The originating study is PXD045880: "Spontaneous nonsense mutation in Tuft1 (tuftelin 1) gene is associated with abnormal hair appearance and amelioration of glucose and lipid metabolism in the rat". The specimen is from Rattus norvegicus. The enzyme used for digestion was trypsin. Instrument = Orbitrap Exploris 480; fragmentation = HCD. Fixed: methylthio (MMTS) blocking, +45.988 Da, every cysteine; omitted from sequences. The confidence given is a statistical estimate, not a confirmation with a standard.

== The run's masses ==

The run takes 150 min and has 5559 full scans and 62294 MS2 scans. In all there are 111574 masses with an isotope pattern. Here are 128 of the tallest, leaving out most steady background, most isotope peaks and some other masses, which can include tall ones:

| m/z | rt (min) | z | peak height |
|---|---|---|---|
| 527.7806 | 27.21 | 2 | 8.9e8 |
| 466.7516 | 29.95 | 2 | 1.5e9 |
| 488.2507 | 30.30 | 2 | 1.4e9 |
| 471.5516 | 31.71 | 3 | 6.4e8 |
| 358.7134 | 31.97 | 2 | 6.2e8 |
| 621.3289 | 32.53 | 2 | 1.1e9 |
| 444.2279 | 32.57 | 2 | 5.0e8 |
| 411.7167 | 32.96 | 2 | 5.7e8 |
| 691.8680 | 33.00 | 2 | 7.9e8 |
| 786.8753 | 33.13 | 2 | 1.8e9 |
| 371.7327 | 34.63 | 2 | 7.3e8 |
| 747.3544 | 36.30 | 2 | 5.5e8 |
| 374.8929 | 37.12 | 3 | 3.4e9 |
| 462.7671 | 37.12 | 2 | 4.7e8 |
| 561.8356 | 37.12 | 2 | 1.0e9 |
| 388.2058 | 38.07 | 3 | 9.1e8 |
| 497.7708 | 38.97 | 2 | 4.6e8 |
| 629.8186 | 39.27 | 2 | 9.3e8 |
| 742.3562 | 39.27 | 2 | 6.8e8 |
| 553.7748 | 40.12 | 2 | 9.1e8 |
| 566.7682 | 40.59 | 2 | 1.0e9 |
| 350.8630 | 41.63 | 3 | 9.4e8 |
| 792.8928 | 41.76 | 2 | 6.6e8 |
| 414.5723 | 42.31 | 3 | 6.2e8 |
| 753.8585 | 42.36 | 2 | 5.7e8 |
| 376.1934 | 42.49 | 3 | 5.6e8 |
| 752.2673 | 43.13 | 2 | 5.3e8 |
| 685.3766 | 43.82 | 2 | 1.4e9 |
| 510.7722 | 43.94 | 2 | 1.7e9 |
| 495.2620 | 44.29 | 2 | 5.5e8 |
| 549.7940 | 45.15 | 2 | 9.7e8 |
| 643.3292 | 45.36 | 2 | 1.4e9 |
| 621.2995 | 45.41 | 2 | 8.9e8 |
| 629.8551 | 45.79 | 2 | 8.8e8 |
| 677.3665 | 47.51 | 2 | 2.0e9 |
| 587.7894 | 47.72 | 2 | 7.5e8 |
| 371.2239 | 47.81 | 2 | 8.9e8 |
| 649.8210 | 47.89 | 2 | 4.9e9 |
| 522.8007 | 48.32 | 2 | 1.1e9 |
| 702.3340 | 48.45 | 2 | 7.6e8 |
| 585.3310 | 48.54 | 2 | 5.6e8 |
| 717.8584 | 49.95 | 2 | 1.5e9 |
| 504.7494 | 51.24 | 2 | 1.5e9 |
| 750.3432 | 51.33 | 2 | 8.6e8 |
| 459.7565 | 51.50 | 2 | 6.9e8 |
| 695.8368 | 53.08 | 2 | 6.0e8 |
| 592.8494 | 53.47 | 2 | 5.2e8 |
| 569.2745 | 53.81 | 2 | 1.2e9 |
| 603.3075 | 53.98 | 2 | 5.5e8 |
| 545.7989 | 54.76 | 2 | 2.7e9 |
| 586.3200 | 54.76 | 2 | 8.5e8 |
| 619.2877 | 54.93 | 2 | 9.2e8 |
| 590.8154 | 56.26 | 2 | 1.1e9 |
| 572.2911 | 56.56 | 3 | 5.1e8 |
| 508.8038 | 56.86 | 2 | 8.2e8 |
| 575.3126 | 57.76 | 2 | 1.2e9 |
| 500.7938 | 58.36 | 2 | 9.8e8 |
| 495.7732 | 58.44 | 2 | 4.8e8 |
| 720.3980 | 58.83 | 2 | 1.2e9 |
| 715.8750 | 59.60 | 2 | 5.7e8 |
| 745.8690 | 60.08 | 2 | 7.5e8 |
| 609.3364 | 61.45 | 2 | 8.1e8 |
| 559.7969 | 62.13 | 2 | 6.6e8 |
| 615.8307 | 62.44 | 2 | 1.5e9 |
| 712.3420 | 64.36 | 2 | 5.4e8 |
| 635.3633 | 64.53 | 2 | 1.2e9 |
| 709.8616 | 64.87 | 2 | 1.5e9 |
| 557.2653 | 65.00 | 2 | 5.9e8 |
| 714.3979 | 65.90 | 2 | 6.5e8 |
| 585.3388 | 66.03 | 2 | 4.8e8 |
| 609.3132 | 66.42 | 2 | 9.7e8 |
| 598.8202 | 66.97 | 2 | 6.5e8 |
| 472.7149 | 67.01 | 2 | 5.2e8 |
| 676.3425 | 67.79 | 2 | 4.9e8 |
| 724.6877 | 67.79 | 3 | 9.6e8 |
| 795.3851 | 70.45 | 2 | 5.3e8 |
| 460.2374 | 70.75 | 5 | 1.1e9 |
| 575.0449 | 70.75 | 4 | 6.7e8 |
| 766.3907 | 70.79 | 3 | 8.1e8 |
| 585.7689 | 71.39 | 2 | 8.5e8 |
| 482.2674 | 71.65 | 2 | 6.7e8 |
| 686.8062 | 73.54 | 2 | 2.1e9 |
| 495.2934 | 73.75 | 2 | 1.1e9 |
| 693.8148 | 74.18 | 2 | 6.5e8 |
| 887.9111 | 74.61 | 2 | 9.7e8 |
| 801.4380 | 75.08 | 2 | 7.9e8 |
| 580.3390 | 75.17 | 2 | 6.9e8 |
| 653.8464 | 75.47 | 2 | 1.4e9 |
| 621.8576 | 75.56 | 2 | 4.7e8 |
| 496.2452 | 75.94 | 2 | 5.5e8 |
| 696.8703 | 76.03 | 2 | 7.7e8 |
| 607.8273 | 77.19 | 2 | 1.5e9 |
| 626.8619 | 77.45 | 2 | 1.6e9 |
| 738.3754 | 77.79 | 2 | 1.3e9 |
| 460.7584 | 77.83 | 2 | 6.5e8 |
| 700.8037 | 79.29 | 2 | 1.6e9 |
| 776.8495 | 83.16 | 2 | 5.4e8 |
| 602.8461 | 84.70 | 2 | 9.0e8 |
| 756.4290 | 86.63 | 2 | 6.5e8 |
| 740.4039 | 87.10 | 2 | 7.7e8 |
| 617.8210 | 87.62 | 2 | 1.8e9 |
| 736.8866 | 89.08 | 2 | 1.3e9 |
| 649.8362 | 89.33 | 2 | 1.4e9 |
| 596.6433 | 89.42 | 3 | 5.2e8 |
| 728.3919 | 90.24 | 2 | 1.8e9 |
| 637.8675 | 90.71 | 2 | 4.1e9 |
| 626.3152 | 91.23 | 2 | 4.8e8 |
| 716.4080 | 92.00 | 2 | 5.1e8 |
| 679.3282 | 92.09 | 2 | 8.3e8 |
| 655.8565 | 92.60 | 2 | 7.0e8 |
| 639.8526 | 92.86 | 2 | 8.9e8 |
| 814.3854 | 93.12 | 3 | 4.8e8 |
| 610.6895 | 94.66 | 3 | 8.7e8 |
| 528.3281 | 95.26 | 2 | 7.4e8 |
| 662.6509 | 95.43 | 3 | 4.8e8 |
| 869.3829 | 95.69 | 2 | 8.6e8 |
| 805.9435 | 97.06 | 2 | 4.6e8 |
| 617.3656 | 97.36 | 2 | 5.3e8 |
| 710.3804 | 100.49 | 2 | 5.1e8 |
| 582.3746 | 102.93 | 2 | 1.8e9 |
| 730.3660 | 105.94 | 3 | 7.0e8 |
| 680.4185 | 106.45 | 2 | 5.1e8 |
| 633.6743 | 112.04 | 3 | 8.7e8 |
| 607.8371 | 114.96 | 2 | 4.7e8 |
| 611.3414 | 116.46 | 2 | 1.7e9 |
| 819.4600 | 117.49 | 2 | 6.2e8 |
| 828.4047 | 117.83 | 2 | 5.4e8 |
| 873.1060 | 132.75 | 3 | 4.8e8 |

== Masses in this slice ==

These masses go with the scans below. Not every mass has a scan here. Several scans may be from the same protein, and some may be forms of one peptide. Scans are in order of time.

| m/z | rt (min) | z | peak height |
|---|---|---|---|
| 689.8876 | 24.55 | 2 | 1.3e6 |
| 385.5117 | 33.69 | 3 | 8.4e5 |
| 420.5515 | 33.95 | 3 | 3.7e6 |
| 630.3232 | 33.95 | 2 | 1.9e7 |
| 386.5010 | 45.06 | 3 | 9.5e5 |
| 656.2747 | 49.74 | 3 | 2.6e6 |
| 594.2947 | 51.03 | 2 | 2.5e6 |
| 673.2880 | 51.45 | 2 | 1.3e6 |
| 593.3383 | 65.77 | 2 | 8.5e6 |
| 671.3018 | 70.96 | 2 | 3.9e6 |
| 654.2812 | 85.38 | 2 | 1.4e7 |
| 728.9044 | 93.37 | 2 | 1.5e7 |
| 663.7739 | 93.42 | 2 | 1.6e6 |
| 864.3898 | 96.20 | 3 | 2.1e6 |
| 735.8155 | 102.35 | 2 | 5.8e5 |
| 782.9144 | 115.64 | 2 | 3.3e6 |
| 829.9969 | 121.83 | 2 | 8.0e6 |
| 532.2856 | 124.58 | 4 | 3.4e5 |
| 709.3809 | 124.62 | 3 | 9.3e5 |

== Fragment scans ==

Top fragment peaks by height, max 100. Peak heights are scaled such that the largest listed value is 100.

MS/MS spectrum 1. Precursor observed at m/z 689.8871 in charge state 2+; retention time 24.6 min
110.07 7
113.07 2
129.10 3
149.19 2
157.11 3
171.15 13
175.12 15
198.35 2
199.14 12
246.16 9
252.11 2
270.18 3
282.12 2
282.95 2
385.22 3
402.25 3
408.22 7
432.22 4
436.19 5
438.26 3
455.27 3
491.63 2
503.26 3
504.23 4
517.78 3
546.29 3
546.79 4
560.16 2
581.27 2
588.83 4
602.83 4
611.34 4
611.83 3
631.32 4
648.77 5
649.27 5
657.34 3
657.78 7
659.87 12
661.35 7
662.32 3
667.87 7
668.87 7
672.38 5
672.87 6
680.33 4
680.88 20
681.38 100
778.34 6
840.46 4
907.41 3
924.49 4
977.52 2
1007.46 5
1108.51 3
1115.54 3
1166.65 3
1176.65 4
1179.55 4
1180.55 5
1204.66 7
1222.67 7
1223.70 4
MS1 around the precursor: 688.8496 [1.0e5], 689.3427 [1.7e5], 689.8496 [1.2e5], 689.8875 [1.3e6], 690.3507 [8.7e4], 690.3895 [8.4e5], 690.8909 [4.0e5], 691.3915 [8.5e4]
Candidate sequences:
- RGLQQVTGHGGLR (0.65)
Marked peaks: 681.38 -> prec-NH3 2+ | 680.88 -> prec-H2O 2+ | 175.12 -> y(1) | 110.07 -> imm(H) | 1222.67 -> y(12) | 1204.66 -> b(12) | 546.79 -> b(11) 2+ isotope | 924.49 -> y(9) | 602.83 -> b(12) 2+ | 1176.65 -> a(12) | 840.46 -> b(8) | 546.29 -> b(11) 2+ | 611.83 -> y(12) 2+ | 157.11 -> y(1)-H2O | 517.78 -> b(10) 2+ | 455.27 -> b(4) | 402.25 -> y(4) | 385.22 -> y(4)-NH3 | 977.52 -> b(9) | 252.11 -> GHG internal

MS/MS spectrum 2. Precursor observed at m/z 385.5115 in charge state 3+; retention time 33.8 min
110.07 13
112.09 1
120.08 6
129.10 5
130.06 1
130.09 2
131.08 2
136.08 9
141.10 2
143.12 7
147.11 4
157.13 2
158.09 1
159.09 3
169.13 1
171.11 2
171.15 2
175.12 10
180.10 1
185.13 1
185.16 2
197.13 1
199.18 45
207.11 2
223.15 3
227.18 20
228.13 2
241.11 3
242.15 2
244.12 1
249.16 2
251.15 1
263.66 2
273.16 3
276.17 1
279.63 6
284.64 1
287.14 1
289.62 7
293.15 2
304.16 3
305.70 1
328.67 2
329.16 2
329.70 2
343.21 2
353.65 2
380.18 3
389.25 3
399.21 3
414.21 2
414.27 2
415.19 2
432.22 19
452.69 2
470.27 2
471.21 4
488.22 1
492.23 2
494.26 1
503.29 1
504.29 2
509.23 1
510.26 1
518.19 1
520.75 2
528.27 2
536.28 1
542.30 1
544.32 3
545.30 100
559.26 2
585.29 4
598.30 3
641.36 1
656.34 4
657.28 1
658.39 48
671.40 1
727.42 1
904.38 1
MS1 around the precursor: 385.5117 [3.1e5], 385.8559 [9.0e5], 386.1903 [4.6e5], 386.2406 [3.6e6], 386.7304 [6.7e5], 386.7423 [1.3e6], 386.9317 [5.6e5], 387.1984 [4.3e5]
Candidate sequences:
- HIGDGCHLTR (0.90)
Marked peaks: 110.07 -> imm(H) | 175.12 -> y(1) | 223.15 -> a(2) | 389.25 -> y(3) | 452.69 -> y(8) 2+ | 263.66 -> y(4) 2+ | 251.15 -> b(2) | 276.17 -> y(2) | 112.09 -> imm(R-NH3) | 158.09 -> y(1)-NH3 | 509.23 -> y(9) 2+ | 904.38 -> y(8)

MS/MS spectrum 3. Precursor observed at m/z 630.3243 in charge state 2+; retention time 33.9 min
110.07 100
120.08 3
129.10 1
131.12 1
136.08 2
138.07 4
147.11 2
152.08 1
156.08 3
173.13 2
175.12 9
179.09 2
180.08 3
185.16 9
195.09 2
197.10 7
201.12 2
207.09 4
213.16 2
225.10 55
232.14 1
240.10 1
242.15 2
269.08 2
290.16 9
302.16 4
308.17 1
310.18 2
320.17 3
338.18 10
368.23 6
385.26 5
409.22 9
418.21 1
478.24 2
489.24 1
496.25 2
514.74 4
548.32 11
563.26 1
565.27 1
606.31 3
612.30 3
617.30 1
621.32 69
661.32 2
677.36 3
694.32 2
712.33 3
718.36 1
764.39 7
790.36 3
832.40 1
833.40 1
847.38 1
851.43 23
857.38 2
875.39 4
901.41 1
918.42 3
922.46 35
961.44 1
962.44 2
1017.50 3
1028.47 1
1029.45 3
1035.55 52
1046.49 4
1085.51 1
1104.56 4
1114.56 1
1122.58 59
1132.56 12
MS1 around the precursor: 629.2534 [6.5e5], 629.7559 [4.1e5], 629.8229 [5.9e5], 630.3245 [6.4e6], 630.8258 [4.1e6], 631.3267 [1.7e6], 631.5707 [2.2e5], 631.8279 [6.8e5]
Candidate sequences:
- HSLASSEYPIR (0.99)
Marked peaks: 110.07 -> imm(H) | 621.32 -> prec-H2O 2+ | 1122.58 -> y(10) | 225.10 -> b(2) | 1035.55 -> y(9) | 922.46 -> y(8) | 851.43 -> y(7) | 548.32 -> y(4) | 338.18 -> b(3) | 409.22 -> b(4) | 175.12 -> y(1) | 764.39 -> y(6) | 197.10 -> a(2) | 368.23 -> y(3)-NH3 | 385.26 -> y(3) | 1104.56 -> y(10)-H2O | 207.09 -> b(2)-H2O | 875.39 -> b(8) | 712.33 -> b(7) | 677.36 -> y(5) | 320.17 -> b(3)-H2O | 694.32 -> b(7)-H2O | 478.24 -> b(5)-H2O | 496.25 -> b(5) | 857.38 -> b(8)-H2O | 201.12 -> SL internal | 136.08 -> imm(Y) | 173.13 -> SL-CO internal | 565.27 -> b(6)-H2O

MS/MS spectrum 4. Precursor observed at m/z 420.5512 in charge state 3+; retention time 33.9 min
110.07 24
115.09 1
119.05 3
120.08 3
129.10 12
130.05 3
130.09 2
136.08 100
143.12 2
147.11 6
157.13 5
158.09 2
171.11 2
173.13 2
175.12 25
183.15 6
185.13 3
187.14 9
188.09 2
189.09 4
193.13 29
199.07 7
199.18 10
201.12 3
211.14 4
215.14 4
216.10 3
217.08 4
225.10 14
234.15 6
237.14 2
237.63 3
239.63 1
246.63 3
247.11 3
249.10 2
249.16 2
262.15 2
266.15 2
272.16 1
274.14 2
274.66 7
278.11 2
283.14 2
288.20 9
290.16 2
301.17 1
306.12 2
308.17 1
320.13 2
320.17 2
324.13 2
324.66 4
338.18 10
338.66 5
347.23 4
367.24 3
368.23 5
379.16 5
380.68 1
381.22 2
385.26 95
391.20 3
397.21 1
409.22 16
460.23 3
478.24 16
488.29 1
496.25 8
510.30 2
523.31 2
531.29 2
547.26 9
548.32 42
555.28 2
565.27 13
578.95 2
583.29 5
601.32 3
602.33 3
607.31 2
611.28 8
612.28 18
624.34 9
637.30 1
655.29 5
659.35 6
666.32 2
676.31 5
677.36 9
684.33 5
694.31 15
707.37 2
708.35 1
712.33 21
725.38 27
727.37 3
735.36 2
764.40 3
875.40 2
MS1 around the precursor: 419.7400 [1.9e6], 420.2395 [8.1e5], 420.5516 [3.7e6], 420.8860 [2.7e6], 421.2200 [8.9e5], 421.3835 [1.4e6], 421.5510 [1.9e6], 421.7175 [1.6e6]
The same neutral mass as scan 3, in a different charge state and at about the same time. Recurring here: scan 3's b(5), b(7), b(8), y(1), y(3), y(4), y(5) and y(6).
Candidate sequences:
- HSLASSEYPIR (0.99)
Marked peaks: 136.08 -> imm(Y) | 385.26 -> y(3) | 548.32 -> y(4) | 193.13 -> y(3) 2+ | 175.12 -> y(1) | 110.07 -> imm(H) | 712.33 -> b(7) | 409.22 -> b(4) | 478.24 -> b(5)-H2O | 694.31 -> b(7)-H2O | 225.10 -> b(2) | 565.27 -> b(6)-H2O | 338.18 -> b(3) | 677.36 -> y(5) | 288.20 -> y(2) | 496.25 -> b(5) | 199.07 -> SE-H2O internal | 274.66 -> y(4) 2+ | 659.35 -> y(5)-H2O | 183.15 -> PI-CO internal | 157.13 -> LA-CO internal | 368.23 -> y(3)-NH3 | 583.29 -> b(6) | 684.33 -> a(7) | 217.08 -> SE internal | 189.09 -> SE-CO internal | 211.14 -> PI internal | 764.40 -> y(6) | 185.13 -> LA internal | 391.20 -> b(4)-H2O | 201.12 -> SL internal | 367.24 -> y(3)-H2O | 531.29 -> y(4)-NH3 | 173.13 -> SL-CO internal | 283.14 -> b(6)-H2O 2+ | 320.17 -> b(3)-H2O | 158.09 -> y(1)-NH3 | 381.22 -> a(4) | 875.40 -> b(8) | 266.15 -> y(4)-NH3 2+ | 239.63 -> b(5)-H2O 2+

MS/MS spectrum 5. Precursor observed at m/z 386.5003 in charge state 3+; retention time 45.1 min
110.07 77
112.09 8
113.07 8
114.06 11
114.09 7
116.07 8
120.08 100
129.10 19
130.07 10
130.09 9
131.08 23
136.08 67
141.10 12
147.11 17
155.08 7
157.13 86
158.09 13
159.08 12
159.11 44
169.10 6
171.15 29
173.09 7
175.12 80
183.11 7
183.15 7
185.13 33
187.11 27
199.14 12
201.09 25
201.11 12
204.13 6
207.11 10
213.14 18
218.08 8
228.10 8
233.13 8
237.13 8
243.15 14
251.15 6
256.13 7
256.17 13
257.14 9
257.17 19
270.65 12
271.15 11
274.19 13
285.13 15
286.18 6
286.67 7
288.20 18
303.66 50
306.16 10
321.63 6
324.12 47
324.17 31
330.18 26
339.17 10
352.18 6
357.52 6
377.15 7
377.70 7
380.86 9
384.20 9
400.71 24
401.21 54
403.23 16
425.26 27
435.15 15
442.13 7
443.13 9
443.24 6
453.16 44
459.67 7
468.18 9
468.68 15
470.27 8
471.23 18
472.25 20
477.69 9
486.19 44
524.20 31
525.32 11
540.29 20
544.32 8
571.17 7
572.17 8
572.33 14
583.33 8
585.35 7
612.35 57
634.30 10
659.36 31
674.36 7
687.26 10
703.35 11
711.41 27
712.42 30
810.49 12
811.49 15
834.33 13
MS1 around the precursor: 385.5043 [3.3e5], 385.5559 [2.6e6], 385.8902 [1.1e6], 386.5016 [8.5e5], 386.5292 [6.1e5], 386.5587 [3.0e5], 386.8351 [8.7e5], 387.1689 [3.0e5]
Candidate sequences:
- SVHFYAECR (0.99)
Marked peaks: 120.08 -> imm(F) | 175.12 -> y(1) | 110.07 -> imm(H) | 136.08 -> imm(Y) | 324.12 -> y(2) | 159.11 -> a(2) | 453.16 -> y(3) | 486.19 -> y(7) 2+ | 324.17 -> b(3) | 524.20 -> y(4) | 187.11 -> b(2) | 471.23 -> b(4) | 435.15 -> y(3)-H2O | 834.33 -> y(6) | 158.09 -> y(1)-NH3 | 306.16 -> b(3)-H2O | 687.26 -> y(5) | 634.30 -> b(5) | 477.69 -> y(7)-NH3 2+ | 218.08 -> y(3)-H2O 2+ | 112.09 -> imm(R-NH3) | 169.10 -> b(2)-H2O

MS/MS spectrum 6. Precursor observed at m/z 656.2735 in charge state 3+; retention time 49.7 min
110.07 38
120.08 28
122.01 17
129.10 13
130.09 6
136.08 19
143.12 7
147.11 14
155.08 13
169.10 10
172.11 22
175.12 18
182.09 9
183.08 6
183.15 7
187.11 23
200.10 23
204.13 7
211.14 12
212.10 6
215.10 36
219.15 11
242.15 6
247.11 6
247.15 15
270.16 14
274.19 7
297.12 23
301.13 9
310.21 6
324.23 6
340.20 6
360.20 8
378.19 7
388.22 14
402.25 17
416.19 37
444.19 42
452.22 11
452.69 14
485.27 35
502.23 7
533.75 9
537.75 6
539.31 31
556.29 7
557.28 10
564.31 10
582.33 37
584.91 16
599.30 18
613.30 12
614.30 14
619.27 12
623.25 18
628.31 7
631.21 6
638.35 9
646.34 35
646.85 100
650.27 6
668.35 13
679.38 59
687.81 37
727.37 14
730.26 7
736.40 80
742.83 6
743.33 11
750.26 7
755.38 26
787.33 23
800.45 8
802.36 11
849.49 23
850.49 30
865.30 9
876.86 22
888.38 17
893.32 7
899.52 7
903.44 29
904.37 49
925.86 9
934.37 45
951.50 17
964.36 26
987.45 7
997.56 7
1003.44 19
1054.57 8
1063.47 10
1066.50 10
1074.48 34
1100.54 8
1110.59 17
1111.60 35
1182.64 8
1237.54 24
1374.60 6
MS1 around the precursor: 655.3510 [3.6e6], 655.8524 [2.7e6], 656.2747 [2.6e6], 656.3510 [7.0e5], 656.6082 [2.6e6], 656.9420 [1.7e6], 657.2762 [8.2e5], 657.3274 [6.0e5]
Candidate sequences:
- VDCTQHYAVCSEHQVR (0.99)
Marked peaks: 904.37 -> y(7) | 934.37 -> y(15) 2+ | 110.07 -> imm(H) | 687.81 -> y(11) 2+ | 215.10 -> b(2) | 1074.48 -> y(9) | 539.31 -> y(4) | 755.38 -> y(6) | 964.36 -> b(8) | 1237.54 -> y(10) | 187.11 -> a(2) | 876.86 -> y(14) 2+ | 136.08 -> imm(Y) | 1003.44 -> y(8) | 623.25 -> y(15) 3+ | 175.12 -> y(1) | 402.25 -> y(3) | 584.91 -> y(14) 3+ | 270.16 -> y(4) 2+ | 452.69 -> y(7) 2+ | 668.35 -> y(5) | 619.27 -> y(10) 2+ | 743.33 -> y(12)-NH3 2+ | 802.36 -> y(13) 2+ | 925.86 -> y(15)-NH3 2+ | 893.32 -> b(7) | 274.19 -> y(2) | 502.23 -> y(8) 2+ | 730.26 -> b(6) | 378.19 -> y(6) 2+ | 1374.60 -> y(11) | 742.83 -> y(12)-H2O 2+ | 537.75 -> y(9) 2+ | 650.27 -> prec-H2O 3+
Probable co-eluting peptide: QAGGFLGPPPPSGK, charge 2, m/z 655.35; its peaks: 147.11 -> y(1) | 200.10 -> b(2) | 204.13 -> y(2) | 388.22 -> y(4) | 485.27 -> y(5) | 582.33 -> y(6) | 679.38 -> y(7) | 736.40 -> y(8) | 1110.59 -> y(12)

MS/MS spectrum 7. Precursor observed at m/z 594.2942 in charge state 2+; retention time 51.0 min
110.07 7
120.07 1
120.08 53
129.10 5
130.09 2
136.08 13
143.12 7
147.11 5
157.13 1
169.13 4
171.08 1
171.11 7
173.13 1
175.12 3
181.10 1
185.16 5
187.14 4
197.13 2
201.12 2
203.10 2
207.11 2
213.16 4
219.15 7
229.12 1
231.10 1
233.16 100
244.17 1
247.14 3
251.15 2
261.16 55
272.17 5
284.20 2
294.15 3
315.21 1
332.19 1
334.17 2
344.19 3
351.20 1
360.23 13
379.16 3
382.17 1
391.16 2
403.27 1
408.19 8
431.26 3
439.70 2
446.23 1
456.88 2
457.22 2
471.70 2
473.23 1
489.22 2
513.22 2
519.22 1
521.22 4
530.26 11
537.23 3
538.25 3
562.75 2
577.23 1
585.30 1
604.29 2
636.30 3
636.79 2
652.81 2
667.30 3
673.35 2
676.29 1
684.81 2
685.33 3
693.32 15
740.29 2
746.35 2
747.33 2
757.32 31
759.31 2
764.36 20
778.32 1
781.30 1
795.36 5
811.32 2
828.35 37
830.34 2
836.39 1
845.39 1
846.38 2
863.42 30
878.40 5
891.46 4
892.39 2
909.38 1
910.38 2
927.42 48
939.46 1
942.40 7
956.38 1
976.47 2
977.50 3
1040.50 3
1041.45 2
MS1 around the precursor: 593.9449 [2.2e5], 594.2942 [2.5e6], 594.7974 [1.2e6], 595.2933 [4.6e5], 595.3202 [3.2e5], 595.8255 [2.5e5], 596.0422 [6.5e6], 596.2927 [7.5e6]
Candidate sequences:
- FIVAYGENM(ox)K (0.99)
Marked peaks: 233.16 -> a(2) | 261.16 -> b(2) | 120.08 -> imm(F) | 927.42 -> y(8) | 828.35 -> y(7) | 757.32 -> y(6) | 863.42 -> y(8)-CH4SO | 764.36 -> y(7)-CH4SO | 693.32 -> y(6)-CH4SO | 136.08 -> imm(Y) | 360.23 -> b(3) | 530.26 -> y(5)-CH4SO | 408.19 -> y(3) | 143.12 -> VA-CO internal | 171.11 -> VA internal | 147.11 -> y(1) | 129.10 -> y(1)-H2O | 185.16 -> IV-CO internal | 213.16 -> IV internal | 294.15 -> y(2) | 431.26 -> b(4) | 1040.50 -> y(9) | 344.19 -> y(3)-CH4SO | 537.23 -> y(4) | 130.09 -> y(1)-NH3 | 740.29 -> y(6)-NH3 | 284.20 -> IVA internal | 334.17 -> VAY internal | 391.16 -> y(3)-NH3 | 577.23 -> y(5)-NH3 | 403.27 -> a(4) | 519.22 -> y(4)-H2O

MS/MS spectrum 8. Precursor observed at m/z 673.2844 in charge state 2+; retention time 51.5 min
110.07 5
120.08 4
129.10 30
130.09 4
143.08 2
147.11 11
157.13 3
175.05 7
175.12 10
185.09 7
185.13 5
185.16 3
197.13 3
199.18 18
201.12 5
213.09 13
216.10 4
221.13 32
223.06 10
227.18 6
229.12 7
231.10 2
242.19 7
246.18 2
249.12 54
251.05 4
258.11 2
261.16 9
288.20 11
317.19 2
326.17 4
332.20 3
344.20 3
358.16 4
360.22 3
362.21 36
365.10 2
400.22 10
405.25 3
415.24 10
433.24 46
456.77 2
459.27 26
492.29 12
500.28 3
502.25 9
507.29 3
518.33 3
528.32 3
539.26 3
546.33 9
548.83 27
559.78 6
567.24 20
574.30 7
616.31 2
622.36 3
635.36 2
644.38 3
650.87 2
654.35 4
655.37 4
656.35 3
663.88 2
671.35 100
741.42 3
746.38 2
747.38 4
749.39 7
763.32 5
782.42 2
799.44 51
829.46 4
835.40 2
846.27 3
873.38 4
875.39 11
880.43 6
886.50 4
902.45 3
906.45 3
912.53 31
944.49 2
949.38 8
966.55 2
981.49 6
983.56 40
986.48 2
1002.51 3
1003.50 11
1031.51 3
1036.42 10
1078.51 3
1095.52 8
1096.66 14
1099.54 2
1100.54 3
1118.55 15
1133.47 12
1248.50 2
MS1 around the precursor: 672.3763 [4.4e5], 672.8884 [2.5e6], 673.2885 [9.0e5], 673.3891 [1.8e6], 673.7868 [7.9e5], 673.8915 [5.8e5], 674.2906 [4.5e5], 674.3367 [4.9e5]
Candidate sequences:
- TCNTMNQFVNK (0.90)
Marked peaks: 129.10 -> y(1)-H2O | 147.11 -> y(1) | 223.06 -> a(2) | 261.16 -> y(2) | 1095.52 -> y(9) | 749.39 -> y(6) | 981.49 -> y(8) | 880.43 -> y(7) | 251.05 -> b(2) | 130.09 -> y(1)-NH3 | 120.08 -> imm(F) | 539.26 -> y(9)-H2O 2+ | 507.29 -> y(4) | 1078.51 -> y(9)-NH3 | 360.22 -> y(3) | 365.10 -> b(3) | 635.36 -> y(5)
Probable co-eluting peptide: LISSDGHEFIVK, charge 2, m/z 672.86; its peaks: 227.18 -> b(2) | 246.18 -> y(2) | 829.46 -> y(7) | 944.49 -> y(8) | 1031.51 -> y(9) | 1099.54 -> b(10) | 1118.55 -> y(10)

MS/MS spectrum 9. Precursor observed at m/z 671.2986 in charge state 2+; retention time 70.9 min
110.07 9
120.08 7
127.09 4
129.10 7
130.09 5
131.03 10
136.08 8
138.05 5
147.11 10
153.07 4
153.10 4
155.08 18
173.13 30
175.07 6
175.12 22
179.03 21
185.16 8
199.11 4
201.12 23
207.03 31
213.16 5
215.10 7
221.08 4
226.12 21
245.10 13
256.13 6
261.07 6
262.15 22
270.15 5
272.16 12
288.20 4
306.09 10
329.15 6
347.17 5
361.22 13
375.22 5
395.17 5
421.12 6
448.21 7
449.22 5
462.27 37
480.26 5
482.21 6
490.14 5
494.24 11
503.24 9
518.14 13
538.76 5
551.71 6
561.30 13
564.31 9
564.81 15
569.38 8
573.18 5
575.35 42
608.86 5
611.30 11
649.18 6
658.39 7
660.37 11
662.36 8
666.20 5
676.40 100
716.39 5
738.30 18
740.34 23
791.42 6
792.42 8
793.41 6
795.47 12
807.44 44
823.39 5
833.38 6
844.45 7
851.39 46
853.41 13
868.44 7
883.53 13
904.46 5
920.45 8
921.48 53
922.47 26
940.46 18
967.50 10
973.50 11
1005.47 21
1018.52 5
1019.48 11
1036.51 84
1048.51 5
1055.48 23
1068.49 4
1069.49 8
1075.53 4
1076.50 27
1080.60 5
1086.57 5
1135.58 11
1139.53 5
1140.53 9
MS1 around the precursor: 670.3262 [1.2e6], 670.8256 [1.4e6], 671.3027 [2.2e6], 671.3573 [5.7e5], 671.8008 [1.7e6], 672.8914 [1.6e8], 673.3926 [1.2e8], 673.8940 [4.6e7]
Candidate sequences:
- GCVDNMTLTVSR (0.90)
Marked peaks: 676.40 -> y(6) | 1036.51 -> y(9) | 921.48 -> y(8) | 807.44 -> y(7) | 575.35 -> y(5) | 462.27 -> y(4) | 207.03 -> b(2) | 173.13 -> TV-CO internal | 201.12 -> TV internal | 175.12 -> y(1) | 262.15 -> y(2) | 179.03 -> a(2) | 361.22 -> y(3) | 518.14 -> b(5)-NH3 | 1019.48 -> y(9)-NH3 | 1135.58 -> y(10) | 306.09 -> b(3) | 215.10 -> VD internal | 658.39 -> y(6)-H2O | 421.12 -> b(4) | 649.18 -> b(6)-NH3 | 329.15 -> VDN internal | 666.20 -> b(6) | 904.46 -> y(8)-NH3

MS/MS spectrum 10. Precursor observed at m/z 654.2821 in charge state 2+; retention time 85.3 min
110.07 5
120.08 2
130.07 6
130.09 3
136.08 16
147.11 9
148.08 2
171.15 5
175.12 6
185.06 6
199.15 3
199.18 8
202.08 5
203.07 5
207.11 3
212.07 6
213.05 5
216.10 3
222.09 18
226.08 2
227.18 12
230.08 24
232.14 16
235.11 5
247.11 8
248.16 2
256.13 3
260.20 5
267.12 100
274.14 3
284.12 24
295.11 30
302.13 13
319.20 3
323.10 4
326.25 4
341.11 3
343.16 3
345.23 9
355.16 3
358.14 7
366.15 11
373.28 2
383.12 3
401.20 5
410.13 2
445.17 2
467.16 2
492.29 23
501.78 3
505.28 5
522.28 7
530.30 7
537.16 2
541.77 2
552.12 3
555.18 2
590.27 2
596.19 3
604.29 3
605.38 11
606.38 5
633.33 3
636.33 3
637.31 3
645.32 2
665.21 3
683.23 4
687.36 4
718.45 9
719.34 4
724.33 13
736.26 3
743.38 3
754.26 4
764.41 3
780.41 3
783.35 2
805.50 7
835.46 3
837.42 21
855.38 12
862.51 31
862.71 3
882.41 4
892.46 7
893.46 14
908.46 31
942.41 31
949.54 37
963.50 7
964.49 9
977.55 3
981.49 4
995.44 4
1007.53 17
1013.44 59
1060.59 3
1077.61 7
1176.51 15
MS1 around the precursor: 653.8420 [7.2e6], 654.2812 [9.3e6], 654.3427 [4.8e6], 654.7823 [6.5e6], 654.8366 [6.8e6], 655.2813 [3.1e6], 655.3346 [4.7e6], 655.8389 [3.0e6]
Candidate sequences:
- MYASMSDCLIK (0.99)
Marked peaks: 267.12 -> a(2) | 1013.44 -> y(9) | 942.41 -> y(8) | 295.11 -> b(2) | 136.08 -> imm(Y) | 1176.51 -> y(10) | 724.33 -> y(6) | 855.38 -> y(7) | 366.15 -> b(3) | 147.11 -> y(1) | 522.28 -> y(4) | 260.20 -> y(2) | 995.44 -> y(9)-H2O | 637.31 -> y(5) | 130.09 -> y(1)-NH3 | 373.28 -> y(3)
Probable co-eluting peptide: DNQSGSLLFIGR, charge 2, m/z 653.84; its peaks: 175.12 -> y(1) | 230.08 -> b(2) | 232.14 -> y(2) | 345.23 -> y(3) | 358.14 -> b(3) | 445.17 -> b(4) | 492.29 -> y(4) | 805.50 -> y(7) | 862.51 -> y(8) | 949.54 -> y(9) | 1077.61 -> y(10)

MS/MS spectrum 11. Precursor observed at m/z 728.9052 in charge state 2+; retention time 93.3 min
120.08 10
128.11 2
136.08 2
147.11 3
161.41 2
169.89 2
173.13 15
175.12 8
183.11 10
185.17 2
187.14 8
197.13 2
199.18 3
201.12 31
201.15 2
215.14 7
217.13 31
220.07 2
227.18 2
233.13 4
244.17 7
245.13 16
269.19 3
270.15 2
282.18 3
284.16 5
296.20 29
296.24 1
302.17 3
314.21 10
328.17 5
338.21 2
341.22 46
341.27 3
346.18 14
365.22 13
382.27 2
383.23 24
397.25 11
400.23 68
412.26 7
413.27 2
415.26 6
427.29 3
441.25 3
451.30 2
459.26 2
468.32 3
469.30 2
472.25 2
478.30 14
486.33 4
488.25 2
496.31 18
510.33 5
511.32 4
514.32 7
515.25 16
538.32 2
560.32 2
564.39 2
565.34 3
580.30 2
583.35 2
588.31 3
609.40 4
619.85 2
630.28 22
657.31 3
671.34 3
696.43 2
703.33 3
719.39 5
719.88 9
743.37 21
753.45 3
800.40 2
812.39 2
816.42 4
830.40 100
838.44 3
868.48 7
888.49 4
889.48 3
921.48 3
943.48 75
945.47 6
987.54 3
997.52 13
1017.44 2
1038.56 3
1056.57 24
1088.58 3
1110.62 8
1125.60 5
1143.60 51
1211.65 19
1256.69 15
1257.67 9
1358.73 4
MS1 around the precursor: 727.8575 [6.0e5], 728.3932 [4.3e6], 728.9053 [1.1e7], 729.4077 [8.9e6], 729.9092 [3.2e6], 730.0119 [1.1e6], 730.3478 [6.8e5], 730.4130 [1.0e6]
Candidate sequences:
- VTISLLSLDDPQR (0.99)
Marked peaks: 830.40 -> y(7) | 943.48 -> y(8) | 400.23 -> y(3) | 1143.60 -> y(10) | 201.12 -> b(2) | 296.20 -> b(3)-H2O | 1056.57 -> y(9) | 383.23 -> b(4)-H2O | 630.28 -> y(5) | 743.37 -> y(6) | 496.31 -> b(5)-H2O | 515.25 -> y(4) | 1256.69 -> y(11) | 173.13 -> a(2) | 314.21 -> b(3) | 183.11 -> b(2)-H2O | 175.12 -> y(1) | 187.14 -> TI-CO internal | 514.32 -> b(5) | 215.14 -> TI internal | 415.26 -> TISL internal | 284.16 -> TIS-H2O internal | 1125.60 -> y(10)-H2O | 486.33 -> a(5) | 609.40 -> b(6)-H2O | 427.29 -> ISLL internal | 199.18 -> LL-CO internal | 1038.56 -> y(9)-H2O | 302.17 -> TIS internal | 812.39 -> y(7)-H2O | 619.85 -> y(11)-H2O 2+ | 227.18 -> LL internal | 696.43 -> b(7)-H2O | 472.25 -> y(8) 2+

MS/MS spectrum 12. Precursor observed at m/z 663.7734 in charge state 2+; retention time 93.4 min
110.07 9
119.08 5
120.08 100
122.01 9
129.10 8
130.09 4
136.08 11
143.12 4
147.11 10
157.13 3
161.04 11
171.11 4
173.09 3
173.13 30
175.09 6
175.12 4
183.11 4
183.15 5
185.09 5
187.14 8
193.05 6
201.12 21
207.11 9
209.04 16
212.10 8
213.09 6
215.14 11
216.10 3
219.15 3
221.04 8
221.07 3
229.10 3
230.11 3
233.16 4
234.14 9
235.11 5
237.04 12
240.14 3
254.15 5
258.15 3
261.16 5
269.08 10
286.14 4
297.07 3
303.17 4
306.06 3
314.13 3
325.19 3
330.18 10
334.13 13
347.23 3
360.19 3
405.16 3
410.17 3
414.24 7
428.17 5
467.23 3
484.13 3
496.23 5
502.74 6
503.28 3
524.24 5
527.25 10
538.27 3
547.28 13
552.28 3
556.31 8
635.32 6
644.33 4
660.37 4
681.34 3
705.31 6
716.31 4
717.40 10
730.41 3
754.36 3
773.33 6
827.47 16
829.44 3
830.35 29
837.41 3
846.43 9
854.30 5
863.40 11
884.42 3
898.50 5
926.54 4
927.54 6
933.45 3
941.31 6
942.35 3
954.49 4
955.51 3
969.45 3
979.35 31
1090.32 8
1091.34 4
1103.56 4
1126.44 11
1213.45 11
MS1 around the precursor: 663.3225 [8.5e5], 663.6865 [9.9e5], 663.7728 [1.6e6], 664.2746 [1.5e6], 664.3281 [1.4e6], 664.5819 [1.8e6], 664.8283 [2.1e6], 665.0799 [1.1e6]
Candidate sequences:
- LSFCGGGYCISK (0.99)
Marked peaks: 120.08 -> imm(F) | 979.35 -> y(9) | 173.13 -> a(2) | 830.35 -> y(8) | 201.12 -> b(2) | 1213.45 -> y(11) | 136.08 -> imm(Y) | 147.11 -> y(1) | 330.18 -> b(3)-H2O | 234.14 -> y(2) | 129.10 -> y(1)-H2O | 773.33 -> y(7) | 496.23 -> y(4) | 716.31 -> y(6) | 183.11 -> b(2)-H2O | 130.09 -> y(1)-NH3 | 347.23 -> y(3)

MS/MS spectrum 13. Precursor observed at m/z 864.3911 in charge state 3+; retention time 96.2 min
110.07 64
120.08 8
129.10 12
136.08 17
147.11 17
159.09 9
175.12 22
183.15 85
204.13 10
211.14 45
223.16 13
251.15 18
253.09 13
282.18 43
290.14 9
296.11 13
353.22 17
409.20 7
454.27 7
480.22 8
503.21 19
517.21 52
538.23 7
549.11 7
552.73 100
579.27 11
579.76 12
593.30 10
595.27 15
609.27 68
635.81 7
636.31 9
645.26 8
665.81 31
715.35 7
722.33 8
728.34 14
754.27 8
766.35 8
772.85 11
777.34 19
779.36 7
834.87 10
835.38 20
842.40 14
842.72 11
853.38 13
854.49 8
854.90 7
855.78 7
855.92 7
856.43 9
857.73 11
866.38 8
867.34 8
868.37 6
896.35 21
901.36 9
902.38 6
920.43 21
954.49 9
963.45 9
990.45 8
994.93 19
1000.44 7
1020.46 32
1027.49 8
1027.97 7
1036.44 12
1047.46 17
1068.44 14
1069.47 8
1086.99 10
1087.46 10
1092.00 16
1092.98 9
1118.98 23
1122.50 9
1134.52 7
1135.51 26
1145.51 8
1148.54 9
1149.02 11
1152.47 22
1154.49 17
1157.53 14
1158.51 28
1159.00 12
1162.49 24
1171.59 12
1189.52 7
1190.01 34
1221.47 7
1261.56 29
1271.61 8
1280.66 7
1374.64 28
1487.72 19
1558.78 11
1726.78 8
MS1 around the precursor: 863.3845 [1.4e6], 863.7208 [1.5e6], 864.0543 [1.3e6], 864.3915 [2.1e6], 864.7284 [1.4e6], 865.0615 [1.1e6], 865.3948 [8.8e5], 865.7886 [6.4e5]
Candidate sequences:
- RCEAFGWHAIIVDGHSVEELCK (0.99)
Marked peaks: 552.73 -> b(9) 2+ | 609.27 -> b(10) 2+ | 110.07 -> imm(H) | 517.21 -> b(8) 2+ | 665.81 -> b(11) 2+ | 1261.56 -> y(11) | 1374.64 -> y(12) | 1162.49 -> y(10) | 896.35 -> b(7) | 835.38 -> y(7)-H2O | 1487.72 -> y(13) | 1047.46 -> y(9) | 147.11 -> y(1) | 1092.00 -> b(19) 2+ | 853.38 -> y(7) | 296.11 -> y(2) | 129.10 -> y(1)-H2O | 1558.78 -> y(14) | 772.85 -> b(13) 2+ | 1148.54 -> b(20) 2+ | 159.09 -> imm(W) | 766.35 -> y(6) | 990.45 -> y(8) | 1027.49 -> b(18) 2+ | 120.08 -> imm(F) | 409.20 -> y(3) | 1134.52 -> y(20)-H2O 2+ | 715.35 -> b(12) 2+ | 538.23 -> y(4)

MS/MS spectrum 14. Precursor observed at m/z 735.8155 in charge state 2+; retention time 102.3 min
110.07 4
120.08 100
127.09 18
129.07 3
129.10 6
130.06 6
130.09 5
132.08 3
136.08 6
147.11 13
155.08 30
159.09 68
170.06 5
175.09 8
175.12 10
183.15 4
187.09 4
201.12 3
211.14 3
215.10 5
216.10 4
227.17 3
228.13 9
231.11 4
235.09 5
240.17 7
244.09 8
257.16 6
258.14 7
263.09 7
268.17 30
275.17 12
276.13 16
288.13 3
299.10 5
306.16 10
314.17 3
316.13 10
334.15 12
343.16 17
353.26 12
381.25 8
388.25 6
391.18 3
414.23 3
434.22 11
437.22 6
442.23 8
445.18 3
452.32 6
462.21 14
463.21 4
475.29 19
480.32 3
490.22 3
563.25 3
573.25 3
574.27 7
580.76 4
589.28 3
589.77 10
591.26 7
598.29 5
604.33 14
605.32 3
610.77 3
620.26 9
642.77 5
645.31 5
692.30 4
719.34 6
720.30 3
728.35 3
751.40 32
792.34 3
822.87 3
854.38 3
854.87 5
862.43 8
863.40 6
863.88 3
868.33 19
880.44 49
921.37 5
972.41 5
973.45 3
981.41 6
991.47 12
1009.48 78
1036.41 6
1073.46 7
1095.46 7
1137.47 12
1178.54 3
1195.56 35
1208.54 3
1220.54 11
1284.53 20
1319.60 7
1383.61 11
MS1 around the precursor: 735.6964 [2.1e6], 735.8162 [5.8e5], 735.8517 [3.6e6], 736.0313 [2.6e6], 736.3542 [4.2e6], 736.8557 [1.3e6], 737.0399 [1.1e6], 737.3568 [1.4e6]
Candidate sequences:
- LCLNICVGESGDR (0.90)
Marked peaks: 868.33 -> y(8) | 175.12 -> y(1) | 620.26 -> y(6) | 263.09 -> b(2) | 1095.46 -> y(10) | 719.34 -> y(7) | 981.41 -> y(9) | 235.09 -> a(2) | 1208.54 -> y(11) | 490.22 -> b(4) | 563.25 -> y(5)

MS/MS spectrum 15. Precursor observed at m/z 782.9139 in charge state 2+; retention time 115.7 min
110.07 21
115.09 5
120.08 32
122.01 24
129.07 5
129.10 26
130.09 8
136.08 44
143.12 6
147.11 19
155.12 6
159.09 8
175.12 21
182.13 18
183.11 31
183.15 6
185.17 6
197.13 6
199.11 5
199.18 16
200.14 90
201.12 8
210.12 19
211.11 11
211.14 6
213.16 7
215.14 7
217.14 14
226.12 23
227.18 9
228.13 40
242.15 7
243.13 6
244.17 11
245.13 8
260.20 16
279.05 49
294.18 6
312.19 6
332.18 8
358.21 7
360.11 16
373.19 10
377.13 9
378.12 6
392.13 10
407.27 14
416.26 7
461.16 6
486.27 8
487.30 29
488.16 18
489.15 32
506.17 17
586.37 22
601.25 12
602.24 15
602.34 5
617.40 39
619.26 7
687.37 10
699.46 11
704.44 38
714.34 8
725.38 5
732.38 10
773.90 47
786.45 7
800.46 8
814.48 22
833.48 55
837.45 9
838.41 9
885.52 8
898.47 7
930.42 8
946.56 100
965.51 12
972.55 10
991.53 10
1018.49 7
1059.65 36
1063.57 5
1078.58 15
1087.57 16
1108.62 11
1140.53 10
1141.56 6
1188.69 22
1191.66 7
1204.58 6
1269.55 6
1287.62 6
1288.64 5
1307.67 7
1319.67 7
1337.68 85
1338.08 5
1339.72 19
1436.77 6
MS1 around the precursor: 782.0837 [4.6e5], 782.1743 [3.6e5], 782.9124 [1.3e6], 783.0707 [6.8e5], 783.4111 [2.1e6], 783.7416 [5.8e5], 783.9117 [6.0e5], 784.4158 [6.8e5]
Candidate sequences:
- QVCEIIESPLFLK (0.99)
Marked peaks: 946.56 -> y(8) | 200.14 -> a(2) | 1337.68 -> y(11) | 833.48 -> y(7) | 279.05 -> CE internal | 773.90 -> prec-H2O 2+ | 228.13 -> b(2) | 617.40 -> y(5) | 704.44 -> y(6) | 1059.65 -> y(9) | 489.15 -> b(4)-NH3 | 120.08 -> imm(F) | 129.10 -> y(1)-H2O | 1188.69 -> y(10) | 210.12 -> b(2)-H2O | 147.11 -> y(1) | 488.16 -> b(4)-H2O | 506.17 -> b(4) | 360.11 -> b(3)-NH3 | 260.20 -> y(2) | 199.18 -> II-CO internal | 602.24 -> b(5)-NH3 | 407.27 -> y(3) | 601.25 -> b(5)-H2O | 211.11 -> b(2)-NH3 | 392.13 -> CEI internal | 1140.53 -> b(10)-H2O | 377.13 -> b(3) | 227.18 -> II internal | 130.09 -> y(1)-NH3 | 358.21 -> PLF internal | 215.14 -> EI-CO internal | 1319.67 -> y(11)-H2O | 243.13 -> EI internal | 1287.62 -> b(11)-H2O | 183.15 -> PL-CO internal | 378.12 -> VCE internal | 211.14 -> PL internal

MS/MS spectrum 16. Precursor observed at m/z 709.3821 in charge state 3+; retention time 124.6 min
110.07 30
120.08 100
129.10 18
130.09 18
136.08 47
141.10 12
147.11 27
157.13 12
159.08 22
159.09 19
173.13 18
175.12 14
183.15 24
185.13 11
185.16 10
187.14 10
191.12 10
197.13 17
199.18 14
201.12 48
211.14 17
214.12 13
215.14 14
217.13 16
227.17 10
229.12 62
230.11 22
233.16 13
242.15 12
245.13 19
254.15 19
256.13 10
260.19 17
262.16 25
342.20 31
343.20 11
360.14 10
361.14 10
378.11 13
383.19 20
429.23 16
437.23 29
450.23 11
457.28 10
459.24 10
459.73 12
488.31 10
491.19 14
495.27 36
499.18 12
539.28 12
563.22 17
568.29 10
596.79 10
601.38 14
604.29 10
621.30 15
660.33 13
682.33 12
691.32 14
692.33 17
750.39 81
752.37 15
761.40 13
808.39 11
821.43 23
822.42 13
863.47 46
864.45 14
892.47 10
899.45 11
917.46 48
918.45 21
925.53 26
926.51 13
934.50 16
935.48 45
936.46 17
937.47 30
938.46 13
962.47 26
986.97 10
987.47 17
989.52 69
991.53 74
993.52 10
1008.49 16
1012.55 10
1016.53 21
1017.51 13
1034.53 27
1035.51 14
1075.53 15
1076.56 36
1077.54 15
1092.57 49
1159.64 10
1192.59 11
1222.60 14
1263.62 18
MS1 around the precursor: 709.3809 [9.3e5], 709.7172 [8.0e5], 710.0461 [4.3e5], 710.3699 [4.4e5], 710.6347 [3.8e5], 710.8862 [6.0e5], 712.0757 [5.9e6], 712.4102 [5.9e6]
Candidate sequences:
- IWHPNISSVTGAICLDILK (0.99)
Marked peaks: 750.39 -> y(6) | 991.53 -> y(9) | 1092.57 -> y(10) | 917.46 -> b(8)-H2O | 863.47 -> y(7) | 935.48 -> b(8) | 110.07 -> imm(H) | 437.23 -> b(3) | 147.11 -> y(1) | 1034.53 -> b(9) | 230.11 -> TGA internal | 918.45 -> b(8)-NH3 | 1016.53 -> b(9)-H2O | 159.09 -> imm(W) | 130.09 -> y(1)-NH3 | 129.10 -> y(1)-H2O | 1263.62 -> b(12) | 260.19 -> y(2) | 934.50 -> y(8) | 1075.53 -> y(10)-NH3 | 601.38 -> y(5) | 761.40 -> b(6) | 1017.51 -> b(9)-NH3 | 378.11 -> CLD internal | 242.15 -> GAI internal | 459.73 -> b(8)-NH3 2+ | 1192.59 -> b(11) | 488.31 -> y(4) | 568.29 -> b(10) 2+ | 459.24 -> b(8)-H2O 2+ | 596.79 -> b(11) 2+ | 187.14 -> y(3) 2+

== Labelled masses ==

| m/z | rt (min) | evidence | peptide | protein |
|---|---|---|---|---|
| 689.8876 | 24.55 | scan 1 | RGLQQVTGHGGLR (uncertain) | Ndufa12, if the peptide is right |
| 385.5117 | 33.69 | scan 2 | HIGDGCHLTR | Tmt1b |
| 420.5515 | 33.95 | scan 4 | HSLASSEYPIR | Galk1 |
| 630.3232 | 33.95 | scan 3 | HSLASSEYPIR | Galk1 |
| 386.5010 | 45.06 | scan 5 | SVHFYAECR | Ppp1r21 |
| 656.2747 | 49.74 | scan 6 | VDCTQHYAVCSEHQVR | Txndc5 |
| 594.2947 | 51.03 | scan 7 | FIVAYGENM(ox)K | Tmt1b |
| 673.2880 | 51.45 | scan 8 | TCNTMNQFVNK | Cops6 |
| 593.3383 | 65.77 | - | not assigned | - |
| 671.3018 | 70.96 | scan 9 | GCVDNMTLTVSR | Pdlim1 |
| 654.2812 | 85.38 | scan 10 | MYASMSDCLIK | Slc25a22 |
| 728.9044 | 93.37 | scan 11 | VTISLLSLDDPQR | Itih4 |
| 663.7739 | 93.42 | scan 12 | LSFCGGGYCISK | Rdh16 |
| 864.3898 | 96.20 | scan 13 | RCEAFGWHAIIVDGHSVEELCK | Tkt |
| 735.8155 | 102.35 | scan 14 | LCLNICVGESGDR | Rpl11 |
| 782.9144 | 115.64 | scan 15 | QVCEIIESPLFLK | Cops6 |
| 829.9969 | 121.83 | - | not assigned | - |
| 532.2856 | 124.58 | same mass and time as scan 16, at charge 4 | IWHPNISSVTGAICLDILK | Ube2k |
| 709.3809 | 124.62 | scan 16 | IWHPNISSVTGAICLDILK | Ube2k |

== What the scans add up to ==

- Scans 2 and 7: 2 peptides of Thiol S-methyltransferase TMT1B (Tmt1b, Q562C4). These scans cover residues 122-131 and 197-206 of its 244 residues.
- Scans 8 and 15: 2 peptides of COP9 signalosome complex subunit 6 (Cops6, A0ABK0L7E1). These scans cover residues 187-199 and 344-354 of its 373 residues.